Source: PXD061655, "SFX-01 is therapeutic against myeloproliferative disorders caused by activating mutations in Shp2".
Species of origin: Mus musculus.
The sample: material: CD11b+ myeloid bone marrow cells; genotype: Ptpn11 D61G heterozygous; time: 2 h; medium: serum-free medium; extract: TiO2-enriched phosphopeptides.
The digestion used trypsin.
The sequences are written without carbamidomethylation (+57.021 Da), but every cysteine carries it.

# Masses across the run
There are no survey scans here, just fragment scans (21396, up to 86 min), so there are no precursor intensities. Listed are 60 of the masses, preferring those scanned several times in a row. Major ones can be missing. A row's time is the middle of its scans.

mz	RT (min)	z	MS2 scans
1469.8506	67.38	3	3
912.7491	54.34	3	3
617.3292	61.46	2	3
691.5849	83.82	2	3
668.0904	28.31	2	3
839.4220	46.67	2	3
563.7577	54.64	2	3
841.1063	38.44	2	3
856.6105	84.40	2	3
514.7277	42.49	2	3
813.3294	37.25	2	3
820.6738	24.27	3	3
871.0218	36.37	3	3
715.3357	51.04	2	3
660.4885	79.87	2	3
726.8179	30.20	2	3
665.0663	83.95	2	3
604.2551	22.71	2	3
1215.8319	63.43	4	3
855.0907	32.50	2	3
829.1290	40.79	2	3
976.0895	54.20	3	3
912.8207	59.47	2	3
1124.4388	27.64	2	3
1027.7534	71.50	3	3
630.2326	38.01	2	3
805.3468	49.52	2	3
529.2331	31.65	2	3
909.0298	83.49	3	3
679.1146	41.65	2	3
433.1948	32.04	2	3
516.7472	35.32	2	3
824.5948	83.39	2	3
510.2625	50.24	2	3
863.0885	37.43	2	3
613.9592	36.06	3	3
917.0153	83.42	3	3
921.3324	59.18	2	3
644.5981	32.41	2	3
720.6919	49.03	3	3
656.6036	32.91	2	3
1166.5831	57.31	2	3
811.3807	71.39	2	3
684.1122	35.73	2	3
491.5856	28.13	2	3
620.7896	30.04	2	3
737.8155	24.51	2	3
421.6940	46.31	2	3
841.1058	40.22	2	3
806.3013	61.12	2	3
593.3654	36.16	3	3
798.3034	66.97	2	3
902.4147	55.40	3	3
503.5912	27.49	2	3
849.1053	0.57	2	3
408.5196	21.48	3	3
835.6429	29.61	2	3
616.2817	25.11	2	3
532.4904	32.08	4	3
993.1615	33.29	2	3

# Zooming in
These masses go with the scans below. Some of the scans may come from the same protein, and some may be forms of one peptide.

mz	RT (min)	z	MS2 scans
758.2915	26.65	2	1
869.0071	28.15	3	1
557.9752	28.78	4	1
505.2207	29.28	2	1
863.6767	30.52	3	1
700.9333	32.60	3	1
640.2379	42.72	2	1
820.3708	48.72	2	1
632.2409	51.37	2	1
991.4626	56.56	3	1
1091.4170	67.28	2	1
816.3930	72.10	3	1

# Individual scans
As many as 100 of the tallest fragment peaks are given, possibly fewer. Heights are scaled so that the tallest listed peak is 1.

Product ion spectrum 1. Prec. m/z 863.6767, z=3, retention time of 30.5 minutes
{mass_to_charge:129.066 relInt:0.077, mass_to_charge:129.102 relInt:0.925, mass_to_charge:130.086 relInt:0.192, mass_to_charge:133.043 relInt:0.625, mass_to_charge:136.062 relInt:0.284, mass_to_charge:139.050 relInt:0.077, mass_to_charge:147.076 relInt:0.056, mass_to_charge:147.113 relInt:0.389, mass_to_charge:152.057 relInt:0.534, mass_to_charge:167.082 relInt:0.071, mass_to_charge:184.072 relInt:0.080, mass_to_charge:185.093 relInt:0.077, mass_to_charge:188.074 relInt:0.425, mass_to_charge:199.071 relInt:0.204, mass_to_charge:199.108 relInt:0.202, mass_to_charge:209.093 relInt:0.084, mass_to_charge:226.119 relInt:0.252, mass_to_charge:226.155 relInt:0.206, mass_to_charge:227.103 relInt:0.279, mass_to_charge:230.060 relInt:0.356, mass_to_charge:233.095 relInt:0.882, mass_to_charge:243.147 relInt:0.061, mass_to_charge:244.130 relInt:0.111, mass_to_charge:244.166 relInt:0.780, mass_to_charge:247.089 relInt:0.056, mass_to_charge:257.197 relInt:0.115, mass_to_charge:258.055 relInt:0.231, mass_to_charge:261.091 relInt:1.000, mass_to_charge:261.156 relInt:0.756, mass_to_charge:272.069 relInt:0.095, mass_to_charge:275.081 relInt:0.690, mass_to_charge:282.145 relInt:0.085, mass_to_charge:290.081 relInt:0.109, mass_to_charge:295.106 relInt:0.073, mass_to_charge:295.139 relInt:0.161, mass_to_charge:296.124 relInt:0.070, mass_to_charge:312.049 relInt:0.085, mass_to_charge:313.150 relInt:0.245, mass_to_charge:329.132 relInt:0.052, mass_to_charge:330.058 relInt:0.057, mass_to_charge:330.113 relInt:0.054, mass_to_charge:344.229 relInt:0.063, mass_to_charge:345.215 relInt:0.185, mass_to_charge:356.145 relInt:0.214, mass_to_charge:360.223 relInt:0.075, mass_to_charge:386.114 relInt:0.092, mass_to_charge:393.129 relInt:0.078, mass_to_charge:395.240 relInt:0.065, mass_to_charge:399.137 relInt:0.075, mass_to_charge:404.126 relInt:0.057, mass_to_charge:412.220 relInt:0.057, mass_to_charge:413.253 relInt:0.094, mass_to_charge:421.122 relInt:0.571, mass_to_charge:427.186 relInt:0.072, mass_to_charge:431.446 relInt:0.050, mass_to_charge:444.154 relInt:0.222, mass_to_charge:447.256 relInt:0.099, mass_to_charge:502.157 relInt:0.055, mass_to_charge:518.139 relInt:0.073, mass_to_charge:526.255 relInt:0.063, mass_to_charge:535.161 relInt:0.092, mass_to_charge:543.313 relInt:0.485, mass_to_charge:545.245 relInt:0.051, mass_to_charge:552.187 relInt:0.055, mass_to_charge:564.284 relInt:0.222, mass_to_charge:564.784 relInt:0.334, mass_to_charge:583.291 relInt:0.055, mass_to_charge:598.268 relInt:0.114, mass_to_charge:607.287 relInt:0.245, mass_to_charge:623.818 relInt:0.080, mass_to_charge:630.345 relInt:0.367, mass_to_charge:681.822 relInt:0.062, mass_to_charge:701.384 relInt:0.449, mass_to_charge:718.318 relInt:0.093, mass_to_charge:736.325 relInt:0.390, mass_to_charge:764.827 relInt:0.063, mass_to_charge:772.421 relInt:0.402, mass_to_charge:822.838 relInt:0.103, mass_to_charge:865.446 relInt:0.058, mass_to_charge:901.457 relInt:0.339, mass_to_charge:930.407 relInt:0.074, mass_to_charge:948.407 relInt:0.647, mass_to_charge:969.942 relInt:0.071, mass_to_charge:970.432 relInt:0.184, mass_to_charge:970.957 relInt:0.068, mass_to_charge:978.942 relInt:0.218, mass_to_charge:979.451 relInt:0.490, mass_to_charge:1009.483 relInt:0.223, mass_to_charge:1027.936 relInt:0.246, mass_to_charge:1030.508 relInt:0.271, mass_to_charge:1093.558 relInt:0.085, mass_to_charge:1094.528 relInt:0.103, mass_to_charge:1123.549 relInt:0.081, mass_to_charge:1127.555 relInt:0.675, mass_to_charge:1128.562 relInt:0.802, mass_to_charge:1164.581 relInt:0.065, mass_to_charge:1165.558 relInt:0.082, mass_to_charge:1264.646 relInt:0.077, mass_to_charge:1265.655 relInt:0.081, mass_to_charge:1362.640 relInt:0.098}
Assignment: MECNPSQVNGSRNS[+79.9663]PDECSVNK - likely, 70%; MECNPSQVNGS[+79.9663]RNSPDECSVNK - long shot, 15%
Marked peaks, taking the likeliest candidate: 129.102 [y1-H2O], 130.086 [y1-NH3], 133.043 [imm(C(cam))], 147.113 [y1], 233.095 [a2], 243.147 [y2-H2O], 244.130 [y2-NH3], 261.091 [b2], 261.156 [y2], 295.139 [y5-H2O++], 313.150 [internal PSQ], 360.223 [y3], 386.114 [internal ECN-H2O], 393.129 [a3], 404.126 [internal ECN], 412.220 [internal PSQV], 421.122 [b3], 447.256 [y4], 502.157 [internal PDEC], 518.139 [b4-NH3], 535.161 [b4], 607.287 [y5], 718.318 [y6-H2O], 736.325 [y6], 930.407 [y8-H2O], 948.407 [y8], 978.942 [y18-H3PO4++], 979.451 [y18-H3PO4++ M+1], 1027.936 [y18++]

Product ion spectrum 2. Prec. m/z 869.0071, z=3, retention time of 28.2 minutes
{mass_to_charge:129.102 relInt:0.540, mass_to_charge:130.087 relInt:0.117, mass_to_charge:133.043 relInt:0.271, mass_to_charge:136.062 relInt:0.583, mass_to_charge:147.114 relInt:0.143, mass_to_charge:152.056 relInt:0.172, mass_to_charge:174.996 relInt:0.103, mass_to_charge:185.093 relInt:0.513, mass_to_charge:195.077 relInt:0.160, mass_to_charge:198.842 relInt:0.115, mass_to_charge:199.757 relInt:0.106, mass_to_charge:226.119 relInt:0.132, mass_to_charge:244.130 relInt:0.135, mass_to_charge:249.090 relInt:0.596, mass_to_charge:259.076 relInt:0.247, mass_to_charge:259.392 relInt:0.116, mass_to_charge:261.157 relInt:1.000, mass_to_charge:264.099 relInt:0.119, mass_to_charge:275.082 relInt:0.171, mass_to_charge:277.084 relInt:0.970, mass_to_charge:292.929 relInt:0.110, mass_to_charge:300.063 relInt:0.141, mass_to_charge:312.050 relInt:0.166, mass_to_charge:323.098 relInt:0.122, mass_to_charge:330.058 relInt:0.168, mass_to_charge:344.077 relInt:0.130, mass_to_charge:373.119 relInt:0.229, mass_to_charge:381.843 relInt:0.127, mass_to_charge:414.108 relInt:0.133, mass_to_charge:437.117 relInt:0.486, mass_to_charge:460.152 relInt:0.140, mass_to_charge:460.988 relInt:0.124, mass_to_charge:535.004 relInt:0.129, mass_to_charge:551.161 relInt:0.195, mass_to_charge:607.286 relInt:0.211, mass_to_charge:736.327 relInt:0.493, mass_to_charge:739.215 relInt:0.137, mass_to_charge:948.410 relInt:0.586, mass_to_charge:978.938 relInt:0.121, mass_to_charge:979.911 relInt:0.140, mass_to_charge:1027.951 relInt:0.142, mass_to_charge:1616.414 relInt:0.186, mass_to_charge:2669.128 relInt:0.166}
Assignment: M[+15.9949]ECNPSQVNGSRNS[+79.9663]PDECSVNK - likely, 70%; M[+15.9949]ECNPSQVNGS[+79.9663]RNSPDECSVNK - long shot, 15%
Marked peaks, taking the likeliest candidate: 129.102 [y1-H2O], 130.087 [y1-NH3], 133.043 [imm(C(cam))], 147.114 [y1], 185.093 [internal PS], 244.130 [y2-NH3], 249.090 [a2], 259.076 [b2-H2O], 261.157 [y2], 275.082 [internal CN], 277.084 [b2], 373.119 [b3-CH4SO], 437.117 [b3], 551.161 [b4], 607.286 [y5], 736.327 [y6], 948.410 [y8], 978.938 [y18-H3PO4++], 1027.951 [y18++]

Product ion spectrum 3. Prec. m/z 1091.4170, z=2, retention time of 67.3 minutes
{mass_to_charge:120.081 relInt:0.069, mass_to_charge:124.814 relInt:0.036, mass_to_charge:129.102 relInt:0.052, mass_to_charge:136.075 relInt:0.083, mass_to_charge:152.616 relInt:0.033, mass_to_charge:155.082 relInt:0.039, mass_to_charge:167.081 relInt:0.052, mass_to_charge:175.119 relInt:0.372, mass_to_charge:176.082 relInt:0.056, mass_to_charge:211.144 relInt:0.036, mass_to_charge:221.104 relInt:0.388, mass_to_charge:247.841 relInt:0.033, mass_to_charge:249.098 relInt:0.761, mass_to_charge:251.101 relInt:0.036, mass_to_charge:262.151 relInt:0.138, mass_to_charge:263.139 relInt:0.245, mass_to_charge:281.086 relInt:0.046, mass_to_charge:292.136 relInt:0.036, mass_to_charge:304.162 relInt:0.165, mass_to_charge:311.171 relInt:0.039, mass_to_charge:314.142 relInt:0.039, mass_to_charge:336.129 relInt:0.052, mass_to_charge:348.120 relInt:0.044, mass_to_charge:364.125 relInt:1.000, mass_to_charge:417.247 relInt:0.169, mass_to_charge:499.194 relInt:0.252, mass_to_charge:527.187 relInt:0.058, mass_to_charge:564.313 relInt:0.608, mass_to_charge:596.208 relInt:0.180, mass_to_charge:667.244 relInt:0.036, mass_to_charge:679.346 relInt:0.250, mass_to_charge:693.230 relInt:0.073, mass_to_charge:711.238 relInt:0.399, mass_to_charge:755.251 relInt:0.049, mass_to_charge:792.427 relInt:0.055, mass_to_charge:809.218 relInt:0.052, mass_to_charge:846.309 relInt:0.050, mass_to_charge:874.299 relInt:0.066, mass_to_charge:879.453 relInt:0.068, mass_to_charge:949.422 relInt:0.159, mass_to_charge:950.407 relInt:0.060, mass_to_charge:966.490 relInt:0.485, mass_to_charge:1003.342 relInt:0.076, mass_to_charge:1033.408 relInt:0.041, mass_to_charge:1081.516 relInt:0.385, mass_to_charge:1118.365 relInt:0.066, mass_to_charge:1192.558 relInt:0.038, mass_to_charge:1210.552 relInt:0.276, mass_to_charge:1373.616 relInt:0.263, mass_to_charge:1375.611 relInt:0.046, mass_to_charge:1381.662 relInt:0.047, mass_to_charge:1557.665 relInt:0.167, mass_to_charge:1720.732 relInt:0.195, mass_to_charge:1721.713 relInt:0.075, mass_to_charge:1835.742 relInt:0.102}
Assignment: [-17.0265]-QHDYS[+79.9663]DYEDSSLDFLER - near certain, 99%
Marked peaks: 120.081 [imm(F)], 136.075 [imm(Y)], 175.119 [y1], 221.104 [a2], 249.098 [b2], 304.162 [y2], 336.129 [a3], 364.125 [b3], 417.247 [y3], 499.194 [a4], 527.187 [b4], 564.313 [y4], 596.208 [b5-H3PO4], 679.346 [y5], 711.238 [b6-H3PO4], 792.427 [y6], 809.218 [b6], 874.299 [b7-H3PO4], 879.453 [y7], 966.490 [y8], 1003.342 [b8-H3PO4], 1081.516 [y9], 1118.365 [b9-H3PO4], 1192.558 [y10-H2O], 1210.552 [y10], 1373.616 [y11], 1557.665 [y13-H3PO4], 1720.732 [y14-H3PO4], 1835.742 [y15-H3PO4]

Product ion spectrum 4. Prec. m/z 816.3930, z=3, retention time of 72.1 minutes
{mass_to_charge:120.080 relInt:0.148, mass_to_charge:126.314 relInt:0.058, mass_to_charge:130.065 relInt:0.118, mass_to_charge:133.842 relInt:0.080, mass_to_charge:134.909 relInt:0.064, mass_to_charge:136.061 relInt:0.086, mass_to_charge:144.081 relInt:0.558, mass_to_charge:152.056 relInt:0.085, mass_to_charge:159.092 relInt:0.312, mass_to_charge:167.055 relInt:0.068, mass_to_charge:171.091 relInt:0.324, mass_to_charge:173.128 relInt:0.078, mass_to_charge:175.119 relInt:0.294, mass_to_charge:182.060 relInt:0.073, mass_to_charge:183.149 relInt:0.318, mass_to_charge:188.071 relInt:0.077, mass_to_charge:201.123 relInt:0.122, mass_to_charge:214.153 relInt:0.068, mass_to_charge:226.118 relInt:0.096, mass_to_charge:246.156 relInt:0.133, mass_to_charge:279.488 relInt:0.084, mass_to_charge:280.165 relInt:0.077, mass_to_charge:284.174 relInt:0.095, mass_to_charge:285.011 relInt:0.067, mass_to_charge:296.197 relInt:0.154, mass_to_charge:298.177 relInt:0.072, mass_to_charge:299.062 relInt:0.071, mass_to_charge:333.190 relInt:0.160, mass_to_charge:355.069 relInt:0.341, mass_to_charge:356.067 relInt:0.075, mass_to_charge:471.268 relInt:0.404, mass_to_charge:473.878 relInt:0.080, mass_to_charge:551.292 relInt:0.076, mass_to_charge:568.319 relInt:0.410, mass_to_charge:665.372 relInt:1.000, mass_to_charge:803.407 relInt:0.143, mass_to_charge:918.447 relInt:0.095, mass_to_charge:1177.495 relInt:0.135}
Assignment: LSLSPISLAESWENSS[+79.9663]PPPQAR picked at isotope +1 - likely, 65%; LSLSPISLAESWENS[+79.9663]SPPPQAR picked at isotope +1 - long shot, 15%; LSLS[+79.9663]PISLAESWENSSPPPQAR picked at isotope +1 - long shot, 5%
Marked peaks, taking the likeliest candidate: 159.092 [imm(W)], 173.128 [a2], 175.119 [y1], 201.123 [b2], 226.118 [internal PQ], 246.156 [y2], 280.165 [internal LSP-H2O], 296.197 [b3-H2O], 298.177 [internal LSP], 333.190 [y6++], 471.268 [y4], 551.292 [y5-NH3], 568.319 [y5], 665.372 [y6]

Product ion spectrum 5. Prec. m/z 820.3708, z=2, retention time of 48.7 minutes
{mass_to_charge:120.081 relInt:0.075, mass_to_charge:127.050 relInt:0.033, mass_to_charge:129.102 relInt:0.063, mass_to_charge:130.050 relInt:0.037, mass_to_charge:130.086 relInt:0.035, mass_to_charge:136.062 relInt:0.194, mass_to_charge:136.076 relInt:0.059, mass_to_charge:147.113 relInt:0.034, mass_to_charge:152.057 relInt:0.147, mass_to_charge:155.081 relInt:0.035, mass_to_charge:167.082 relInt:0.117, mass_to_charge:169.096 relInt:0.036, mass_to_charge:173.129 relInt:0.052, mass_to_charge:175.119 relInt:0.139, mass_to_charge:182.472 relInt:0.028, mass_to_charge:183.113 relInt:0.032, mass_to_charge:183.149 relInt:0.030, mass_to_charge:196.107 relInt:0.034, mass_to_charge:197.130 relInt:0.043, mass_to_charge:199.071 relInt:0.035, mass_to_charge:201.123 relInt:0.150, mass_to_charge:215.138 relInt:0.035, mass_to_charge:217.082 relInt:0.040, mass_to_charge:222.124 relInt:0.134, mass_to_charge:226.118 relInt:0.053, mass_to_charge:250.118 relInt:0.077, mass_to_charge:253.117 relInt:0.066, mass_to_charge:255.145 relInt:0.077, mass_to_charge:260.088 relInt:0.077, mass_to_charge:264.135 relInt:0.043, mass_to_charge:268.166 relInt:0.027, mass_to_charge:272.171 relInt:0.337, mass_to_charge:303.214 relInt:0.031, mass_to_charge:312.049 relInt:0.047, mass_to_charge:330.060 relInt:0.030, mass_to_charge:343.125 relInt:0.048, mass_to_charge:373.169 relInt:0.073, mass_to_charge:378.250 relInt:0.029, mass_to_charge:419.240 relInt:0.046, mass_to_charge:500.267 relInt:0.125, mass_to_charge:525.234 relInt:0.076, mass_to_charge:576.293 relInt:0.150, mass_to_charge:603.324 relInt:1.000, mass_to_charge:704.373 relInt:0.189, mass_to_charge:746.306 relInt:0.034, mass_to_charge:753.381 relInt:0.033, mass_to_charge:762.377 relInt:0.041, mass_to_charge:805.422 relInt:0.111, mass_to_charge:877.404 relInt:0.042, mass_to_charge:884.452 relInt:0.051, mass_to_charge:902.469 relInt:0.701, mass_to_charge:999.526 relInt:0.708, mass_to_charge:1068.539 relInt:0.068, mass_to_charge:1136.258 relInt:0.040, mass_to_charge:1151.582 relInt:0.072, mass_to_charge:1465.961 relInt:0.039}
Assignment: LSGDTS[+79.9663]PPTTPSFPR - very likely, 95%
Marked peaks: 120.081 [imm(F)], 173.129 [a2], 175.119 [y1], 183.113 [b2-H2O], 199.071 [internal DT-H2O], 201.123 [b2], 217.082 [internal DT], 255.145 [y2-NH3], 260.088 [internal SGD], 272.171 [y2], 373.169 [b4], 419.240 [y3], 500.267 [y9++], 603.324 [y5], 704.373 [y6], 805.422 [y7], 902.469 [y8], 999.526 [y9], 1068.539 [y10-H3PO4]

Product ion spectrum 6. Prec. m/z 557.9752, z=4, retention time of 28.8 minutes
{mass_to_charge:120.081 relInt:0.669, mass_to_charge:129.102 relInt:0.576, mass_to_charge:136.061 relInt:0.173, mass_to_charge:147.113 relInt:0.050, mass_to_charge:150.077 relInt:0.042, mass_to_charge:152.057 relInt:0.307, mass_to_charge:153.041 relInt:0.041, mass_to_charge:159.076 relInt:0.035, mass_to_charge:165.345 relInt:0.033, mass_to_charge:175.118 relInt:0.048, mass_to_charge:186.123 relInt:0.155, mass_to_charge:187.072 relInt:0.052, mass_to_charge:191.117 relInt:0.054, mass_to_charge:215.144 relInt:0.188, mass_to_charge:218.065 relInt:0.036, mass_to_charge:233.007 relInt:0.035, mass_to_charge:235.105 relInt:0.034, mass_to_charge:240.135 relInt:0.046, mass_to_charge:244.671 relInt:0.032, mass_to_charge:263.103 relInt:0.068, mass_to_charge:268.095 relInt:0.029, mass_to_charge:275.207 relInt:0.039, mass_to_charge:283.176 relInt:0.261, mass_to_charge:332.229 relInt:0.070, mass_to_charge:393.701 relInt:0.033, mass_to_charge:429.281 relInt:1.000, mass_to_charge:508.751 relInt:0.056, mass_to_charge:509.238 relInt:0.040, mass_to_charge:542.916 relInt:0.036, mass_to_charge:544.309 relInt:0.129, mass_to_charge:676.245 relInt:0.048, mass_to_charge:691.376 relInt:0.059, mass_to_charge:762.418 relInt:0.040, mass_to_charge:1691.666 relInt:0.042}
Assignment: EKEHCDS[+79.9663]EGEADAFDPGKK - very likely, 90%
Marked peaks: 120.081 [imm(F)], 129.102 [y1-H2O], 147.113 [y1], 159.076 [internal EG-CO], 186.123 [internal GK], 187.072 [internal EG], 215.144 [y4++], 240.135 [b2-H2O], 263.103 [internal FD], 275.207 [y2], 283.176 [internal PGK], 332.229 [y3], 429.281 [y4], 544.309 [y5], 691.376 [y6], 762.418 [y7]

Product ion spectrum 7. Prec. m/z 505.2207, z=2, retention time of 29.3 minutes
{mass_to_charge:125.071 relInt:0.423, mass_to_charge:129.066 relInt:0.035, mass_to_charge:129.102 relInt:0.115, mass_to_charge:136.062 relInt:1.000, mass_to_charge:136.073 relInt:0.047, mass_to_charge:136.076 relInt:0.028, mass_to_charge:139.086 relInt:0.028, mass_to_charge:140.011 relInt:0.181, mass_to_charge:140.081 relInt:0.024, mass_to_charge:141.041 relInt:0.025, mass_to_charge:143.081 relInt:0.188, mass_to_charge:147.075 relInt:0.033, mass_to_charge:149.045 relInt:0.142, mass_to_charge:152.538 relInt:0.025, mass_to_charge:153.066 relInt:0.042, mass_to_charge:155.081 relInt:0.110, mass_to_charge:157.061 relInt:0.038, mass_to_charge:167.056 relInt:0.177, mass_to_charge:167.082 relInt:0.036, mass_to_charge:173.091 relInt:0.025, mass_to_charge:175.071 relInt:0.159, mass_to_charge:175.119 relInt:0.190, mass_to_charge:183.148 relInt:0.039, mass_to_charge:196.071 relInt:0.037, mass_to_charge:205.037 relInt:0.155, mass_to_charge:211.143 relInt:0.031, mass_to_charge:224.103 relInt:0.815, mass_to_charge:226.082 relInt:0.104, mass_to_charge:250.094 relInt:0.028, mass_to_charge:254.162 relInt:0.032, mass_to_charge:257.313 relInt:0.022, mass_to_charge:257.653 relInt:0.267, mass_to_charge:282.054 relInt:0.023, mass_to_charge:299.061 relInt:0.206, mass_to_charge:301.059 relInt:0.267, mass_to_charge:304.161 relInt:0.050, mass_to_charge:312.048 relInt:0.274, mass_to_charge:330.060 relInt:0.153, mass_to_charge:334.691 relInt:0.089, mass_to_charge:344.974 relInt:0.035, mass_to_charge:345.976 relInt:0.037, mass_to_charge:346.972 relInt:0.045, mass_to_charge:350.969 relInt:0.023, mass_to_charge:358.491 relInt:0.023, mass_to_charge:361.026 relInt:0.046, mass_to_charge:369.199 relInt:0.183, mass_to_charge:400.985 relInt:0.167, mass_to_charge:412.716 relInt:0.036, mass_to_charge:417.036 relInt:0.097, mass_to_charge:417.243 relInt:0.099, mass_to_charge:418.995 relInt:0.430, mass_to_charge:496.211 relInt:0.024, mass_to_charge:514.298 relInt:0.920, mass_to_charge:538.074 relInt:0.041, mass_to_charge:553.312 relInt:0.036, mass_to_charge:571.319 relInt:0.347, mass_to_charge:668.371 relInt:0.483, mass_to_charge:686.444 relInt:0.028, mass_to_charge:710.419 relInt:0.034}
Assignment: SSS[+79.9663]PGPIER - near certain, 99%
Marked peaks: 147.075 [a2], 157.061 [b2-H2O], 175.071 [b2], 175.119 [y1], 257.653 [y4++], 304.161 [y2], 334.691 [y6++], 369.199 [y7-H3PO4++], 412.716 [y8-H3PO4++], 417.243 [y3], 496.211 [precursor-H2O++], 514.298 [y4], 553.312 [y5-H2O], 571.319 [y5], 668.371 [y6]

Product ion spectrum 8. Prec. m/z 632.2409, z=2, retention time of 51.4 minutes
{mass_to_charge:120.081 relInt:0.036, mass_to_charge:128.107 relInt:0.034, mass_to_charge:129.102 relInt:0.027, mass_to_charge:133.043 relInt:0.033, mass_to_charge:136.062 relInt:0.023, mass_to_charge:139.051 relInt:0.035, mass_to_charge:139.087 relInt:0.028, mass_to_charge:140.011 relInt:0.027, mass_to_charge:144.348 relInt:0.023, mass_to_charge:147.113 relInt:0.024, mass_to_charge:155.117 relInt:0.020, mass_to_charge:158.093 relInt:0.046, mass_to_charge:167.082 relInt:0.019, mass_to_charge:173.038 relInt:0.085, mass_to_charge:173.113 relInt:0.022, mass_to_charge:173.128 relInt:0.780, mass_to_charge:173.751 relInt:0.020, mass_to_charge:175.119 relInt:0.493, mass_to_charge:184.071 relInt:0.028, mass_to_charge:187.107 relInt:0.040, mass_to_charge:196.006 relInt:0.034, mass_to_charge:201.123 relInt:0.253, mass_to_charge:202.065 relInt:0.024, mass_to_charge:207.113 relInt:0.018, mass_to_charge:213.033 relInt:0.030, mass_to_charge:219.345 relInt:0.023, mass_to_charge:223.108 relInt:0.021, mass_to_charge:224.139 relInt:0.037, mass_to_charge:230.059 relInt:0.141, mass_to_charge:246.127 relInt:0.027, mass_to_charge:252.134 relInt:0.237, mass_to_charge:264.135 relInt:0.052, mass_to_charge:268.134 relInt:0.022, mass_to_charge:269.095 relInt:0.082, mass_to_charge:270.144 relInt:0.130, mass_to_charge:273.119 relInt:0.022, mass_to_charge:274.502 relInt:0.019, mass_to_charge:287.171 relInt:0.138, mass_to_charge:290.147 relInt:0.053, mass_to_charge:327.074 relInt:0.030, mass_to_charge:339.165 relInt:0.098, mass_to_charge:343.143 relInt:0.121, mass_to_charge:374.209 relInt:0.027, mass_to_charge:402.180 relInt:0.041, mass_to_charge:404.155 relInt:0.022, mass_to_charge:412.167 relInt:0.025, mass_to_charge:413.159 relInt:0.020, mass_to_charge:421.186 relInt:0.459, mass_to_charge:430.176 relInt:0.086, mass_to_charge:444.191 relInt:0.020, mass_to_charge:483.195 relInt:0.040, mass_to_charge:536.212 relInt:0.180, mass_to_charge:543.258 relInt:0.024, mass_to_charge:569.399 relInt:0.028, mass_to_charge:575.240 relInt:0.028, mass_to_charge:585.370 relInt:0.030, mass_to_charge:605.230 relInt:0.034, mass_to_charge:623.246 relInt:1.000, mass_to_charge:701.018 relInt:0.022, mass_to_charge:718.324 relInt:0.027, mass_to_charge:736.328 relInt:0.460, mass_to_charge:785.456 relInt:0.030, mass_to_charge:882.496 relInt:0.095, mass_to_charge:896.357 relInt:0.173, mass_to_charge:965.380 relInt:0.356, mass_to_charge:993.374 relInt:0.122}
Assignment: SLS[+79.9663]CLSDMDR - near certain, 99%
Marked peaks: 133.043 [imm(C(cam))], 158.093 [y1-NH3], 173.128 [a2], 175.119 [y1], 201.123 [b2], 270.144 [b3-H3PO4], 273.119 [y2-NH3], 290.147 [y2], 404.155 [y3-NH3], 421.186 [y3], 430.176 [b4-H3PO4], 483.195 [y8-H3PO4++], 536.212 [y4], 543.258 [b5-H3PO4], 605.230 [y5-H2O], 623.246 [y5], 718.324 [y6-H2O], 736.328 [y6], 896.357 [y7], 965.380 [y8-H3PO4]

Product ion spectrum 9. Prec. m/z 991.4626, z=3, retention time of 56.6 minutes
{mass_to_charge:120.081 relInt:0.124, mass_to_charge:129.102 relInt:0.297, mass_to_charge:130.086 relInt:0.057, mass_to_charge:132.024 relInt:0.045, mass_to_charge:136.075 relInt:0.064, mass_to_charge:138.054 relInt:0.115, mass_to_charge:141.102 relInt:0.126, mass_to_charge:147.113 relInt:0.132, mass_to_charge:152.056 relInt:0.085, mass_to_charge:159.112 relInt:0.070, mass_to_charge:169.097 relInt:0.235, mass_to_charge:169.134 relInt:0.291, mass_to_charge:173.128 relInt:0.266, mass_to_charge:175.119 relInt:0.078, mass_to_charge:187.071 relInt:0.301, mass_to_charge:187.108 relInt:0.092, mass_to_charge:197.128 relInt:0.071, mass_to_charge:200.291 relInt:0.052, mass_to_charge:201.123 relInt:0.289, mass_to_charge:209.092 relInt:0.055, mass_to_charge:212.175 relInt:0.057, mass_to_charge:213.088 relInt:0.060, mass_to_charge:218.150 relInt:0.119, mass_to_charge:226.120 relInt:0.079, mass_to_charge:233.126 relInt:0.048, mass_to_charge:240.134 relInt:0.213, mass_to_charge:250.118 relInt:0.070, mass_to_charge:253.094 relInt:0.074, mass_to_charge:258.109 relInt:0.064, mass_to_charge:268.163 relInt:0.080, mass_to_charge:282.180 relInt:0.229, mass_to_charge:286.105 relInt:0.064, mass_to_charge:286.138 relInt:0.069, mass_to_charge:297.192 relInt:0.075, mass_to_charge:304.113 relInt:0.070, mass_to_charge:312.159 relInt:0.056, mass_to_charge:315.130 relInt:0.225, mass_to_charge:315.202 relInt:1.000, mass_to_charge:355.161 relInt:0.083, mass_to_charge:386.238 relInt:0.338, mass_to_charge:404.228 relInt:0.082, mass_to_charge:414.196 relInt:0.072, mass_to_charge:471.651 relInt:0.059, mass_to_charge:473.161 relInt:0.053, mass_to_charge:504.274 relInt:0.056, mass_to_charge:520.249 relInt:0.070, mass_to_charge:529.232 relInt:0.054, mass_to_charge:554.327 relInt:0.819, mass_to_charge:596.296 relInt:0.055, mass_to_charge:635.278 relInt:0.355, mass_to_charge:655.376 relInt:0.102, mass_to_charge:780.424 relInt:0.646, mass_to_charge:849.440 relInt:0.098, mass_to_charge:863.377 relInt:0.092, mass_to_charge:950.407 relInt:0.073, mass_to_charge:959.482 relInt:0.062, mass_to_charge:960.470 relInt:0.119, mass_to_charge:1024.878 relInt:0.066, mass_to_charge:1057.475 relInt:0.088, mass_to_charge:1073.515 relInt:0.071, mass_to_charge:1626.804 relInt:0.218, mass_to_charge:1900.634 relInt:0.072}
Assignment: LSVGEQPDVAHDPYEFLQS[+79.9663]PEPAAPAK - very likely, 90%
Marked peaks: 120.081 [imm(F)], 129.102 [y1-H2O], 130.086 [y1-NH3], 136.075 [imm(Y)], 141.102 [internal PA-CO], 147.113 [y1], 159.112 [internal SV-CO], 169.097 [internal PA], 173.128 [a2], 187.071 [internal GE], 187.108 [internal SV], 201.123 [b2], 213.088 [internal PD], 218.150 [y2], 226.120 [internal QP], 240.134 [internal PAA], 253.094 [internal HD], 258.109 [internal EQ], 282.180 [b3-H2O], 286.138 [internal VGE], 297.192 [y3-H2O], 315.130 [internal GEQ], 315.202 [y3], 355.161 [internal EQP], 386.238 [y4], 414.196 [internal VGEQ], 520.249 [internal PDVAH], 529.232 [y10-H2O++], 554.327 [y6], 596.296 [b6-H2O], 635.278 [internal PDVAHD], 780.424 [y8], 849.440 [y9-H3PO4], 1057.475 [y10-H2O], 1626.804 [y15-H3PO4]

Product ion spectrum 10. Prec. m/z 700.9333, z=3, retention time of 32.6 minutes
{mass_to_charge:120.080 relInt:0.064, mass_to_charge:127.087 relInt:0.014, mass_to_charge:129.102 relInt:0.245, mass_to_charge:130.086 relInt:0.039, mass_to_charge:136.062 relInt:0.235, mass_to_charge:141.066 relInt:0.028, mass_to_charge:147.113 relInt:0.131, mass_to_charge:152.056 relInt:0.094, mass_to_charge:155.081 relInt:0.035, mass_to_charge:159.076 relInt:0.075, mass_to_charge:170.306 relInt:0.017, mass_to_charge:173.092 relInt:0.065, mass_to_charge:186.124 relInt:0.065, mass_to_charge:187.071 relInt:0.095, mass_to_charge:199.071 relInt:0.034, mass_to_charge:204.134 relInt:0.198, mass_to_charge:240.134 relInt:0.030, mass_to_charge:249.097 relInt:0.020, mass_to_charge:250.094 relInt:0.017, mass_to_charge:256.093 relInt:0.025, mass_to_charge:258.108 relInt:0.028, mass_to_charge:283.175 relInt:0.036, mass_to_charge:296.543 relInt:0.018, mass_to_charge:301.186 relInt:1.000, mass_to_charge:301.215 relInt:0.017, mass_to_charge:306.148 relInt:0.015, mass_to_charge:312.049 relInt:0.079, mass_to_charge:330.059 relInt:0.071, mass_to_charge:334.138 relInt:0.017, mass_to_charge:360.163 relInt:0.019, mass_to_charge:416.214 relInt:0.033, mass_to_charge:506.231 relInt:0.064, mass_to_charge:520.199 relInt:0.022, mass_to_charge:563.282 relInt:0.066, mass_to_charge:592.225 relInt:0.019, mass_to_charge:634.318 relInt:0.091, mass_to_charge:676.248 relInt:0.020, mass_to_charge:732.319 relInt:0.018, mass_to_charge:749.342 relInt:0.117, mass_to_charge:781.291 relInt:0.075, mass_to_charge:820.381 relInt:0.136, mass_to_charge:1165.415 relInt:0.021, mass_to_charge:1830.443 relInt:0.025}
Against scan 6, the neutral mass is about 128.09 Da lighter. Shared peaks include scan 6's y1. Moved by the same mass: scan 6's y3 to 204.134 (y2 here), y4 to 301.186 (y3 here), y5 to 416.214 (y4 here), y6 to 563.282 (y5 here), y7 to 634.318 (y6 here).
Assignment: EKEHCDS[+79.9663]EGEADAFDPGK - very likely, 90%
Marked peaks: 120.080 [imm(F)], 127.087 [internal PG-CO], 129.102 [y1-H2O], 130.086 [y1-NH3], 147.113 [y1], 155.081 [internal PG], 159.076 [internal EG-CO], 186.124 [y2-H2O], 187.071 [internal EG], 204.134 [y2], 240.134 [b2-H2O], 258.108 [internal GEA], 283.175 [y3-H2O], 301.186 [y3], 334.138 [internal DAF], 416.214 [y4], 506.231 [b4-H2O], 563.282 [y5], 592.225 [b10-H3PO4++], 634.318 [y6], 732.319 [y7-NH3], 749.342 [y7], 781.291 [b6-H2O], 820.381 [y8]

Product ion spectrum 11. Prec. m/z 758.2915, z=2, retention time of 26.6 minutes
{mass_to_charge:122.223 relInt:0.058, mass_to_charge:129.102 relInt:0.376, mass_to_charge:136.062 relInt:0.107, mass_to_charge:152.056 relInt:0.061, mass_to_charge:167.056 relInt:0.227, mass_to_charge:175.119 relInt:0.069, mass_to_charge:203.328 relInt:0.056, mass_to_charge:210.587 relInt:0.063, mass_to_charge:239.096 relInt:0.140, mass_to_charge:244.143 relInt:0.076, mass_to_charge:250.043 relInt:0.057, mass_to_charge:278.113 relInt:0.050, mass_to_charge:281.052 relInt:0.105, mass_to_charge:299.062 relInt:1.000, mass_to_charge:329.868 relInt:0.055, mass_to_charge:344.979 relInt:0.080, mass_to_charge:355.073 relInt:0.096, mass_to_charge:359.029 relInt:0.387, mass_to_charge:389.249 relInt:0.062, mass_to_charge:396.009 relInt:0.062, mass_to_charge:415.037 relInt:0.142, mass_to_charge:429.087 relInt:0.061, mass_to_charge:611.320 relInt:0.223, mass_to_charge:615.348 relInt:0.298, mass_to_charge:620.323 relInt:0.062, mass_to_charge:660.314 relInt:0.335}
Assignment: not identified

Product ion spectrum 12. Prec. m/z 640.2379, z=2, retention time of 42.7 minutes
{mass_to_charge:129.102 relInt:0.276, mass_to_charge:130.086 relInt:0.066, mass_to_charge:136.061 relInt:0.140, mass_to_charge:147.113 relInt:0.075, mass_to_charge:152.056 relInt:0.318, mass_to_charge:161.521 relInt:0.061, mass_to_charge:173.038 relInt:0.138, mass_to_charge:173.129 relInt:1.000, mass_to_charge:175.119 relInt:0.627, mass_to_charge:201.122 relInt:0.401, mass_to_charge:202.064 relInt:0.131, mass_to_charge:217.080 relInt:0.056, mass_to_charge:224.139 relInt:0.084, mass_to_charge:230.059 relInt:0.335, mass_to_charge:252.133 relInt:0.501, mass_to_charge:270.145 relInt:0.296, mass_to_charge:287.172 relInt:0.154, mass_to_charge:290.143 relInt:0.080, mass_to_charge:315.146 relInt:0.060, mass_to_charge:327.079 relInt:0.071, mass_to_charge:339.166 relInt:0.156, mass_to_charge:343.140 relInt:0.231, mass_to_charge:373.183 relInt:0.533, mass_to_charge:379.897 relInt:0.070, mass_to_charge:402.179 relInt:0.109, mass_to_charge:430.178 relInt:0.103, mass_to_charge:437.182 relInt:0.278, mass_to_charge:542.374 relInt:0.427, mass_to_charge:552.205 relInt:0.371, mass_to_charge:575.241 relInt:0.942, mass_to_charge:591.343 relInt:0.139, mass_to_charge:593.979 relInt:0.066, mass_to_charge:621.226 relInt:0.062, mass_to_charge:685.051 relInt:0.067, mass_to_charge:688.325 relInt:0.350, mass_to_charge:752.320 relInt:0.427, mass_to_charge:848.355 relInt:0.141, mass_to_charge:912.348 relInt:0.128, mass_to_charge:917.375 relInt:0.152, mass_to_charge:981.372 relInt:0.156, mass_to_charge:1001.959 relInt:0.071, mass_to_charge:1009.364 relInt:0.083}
Against scan 8, this peptide measures about 15.99 Da heavier. Recurring here: scan 8's b2, y1 and y2. Moved by the same mass: scan 8's y3 to 437.182, y4 to 552.205, y6 to 752.320, y7 to 912.348.
Assignment: SLS[+79.9663]CLSDM[+15.9949]DR - near certain, 98%
Marked peaks: 173.129 [a2], 175.119 [y1], 201.122 [b2], 270.145 [b3-H3PO4], 290.143 [y2], 373.183 [y3-CH4SO], 430.178 [b4-H3PO4], 437.182 [y3], 552.205 [y4], 575.241 [y5-CH4SO], 621.226 [y5-H2O], 688.325 [y6-CH4SO], 752.320 [y6], 848.355 [y7-CH4SO], 912.348 [y7], 981.372 [y8-H3PO4]

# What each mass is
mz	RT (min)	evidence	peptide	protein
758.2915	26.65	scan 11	unknown	-
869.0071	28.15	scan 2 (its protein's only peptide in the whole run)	M[+15.9949]ECNPSQVNGSRNS[+79.9663]PDECSVNK (site uncertain)	Erg (rests on one peptide)
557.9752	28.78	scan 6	EKEHCDS[+79.9663]EGEADAFDPGKK	Brd9
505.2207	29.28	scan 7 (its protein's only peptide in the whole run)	SSS[+79.9663]PGPIER	Predicted gene 7694 (J3QNH8) (rests on one peptide)
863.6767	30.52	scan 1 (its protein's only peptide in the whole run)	MECNPSQVNGSRNS[+79.9663]PDECSVNK (site uncertain)	Erg (rests on one peptide)
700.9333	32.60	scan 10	EKEHCDS[+79.9663]EGEADAFDPGK	Brd9
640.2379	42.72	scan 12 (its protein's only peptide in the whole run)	SLS[+79.9663]CLSDM[+15.9949]DR	Ppp1r3d (rests on one peptide)
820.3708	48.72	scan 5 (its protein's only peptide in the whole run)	LSGDTS[+79.9663]PPTTPSFPR	L3mbtl3 (rests on one peptide)
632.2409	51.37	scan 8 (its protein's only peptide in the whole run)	SLS[+79.9663]CLSDMDR	Ppp1r3d (rests on one peptide)
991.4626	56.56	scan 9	LSVGEQPDVAHDPYEFLQS[+79.9663]PEPAAPAK	Brd9
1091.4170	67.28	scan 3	[-17.0265]-QHDYS[+79.9663]DYEDSSLDFLER	Phf20l1
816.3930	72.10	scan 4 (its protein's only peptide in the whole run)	LSLSPISLAESWENSS[+79.9663]PPPQAR picked at isotope +1 (site uncertain)	Predicted gene 7694 (J3QNH8) (rests on one peptide)

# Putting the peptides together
- Scans 4 and 7: 2 peptides of Predicted gene 7694 (Gm7694, J3QNH8). These scans cover residues 219-227 and 232-253 of its 270 residues.
- Scans 6, 9 and 10: 3 peptides of Bromodomain-containing protein 9 (Brd9, Q3UQU0). These scans cover residues 97-115 and 569-595 of its 596 residues.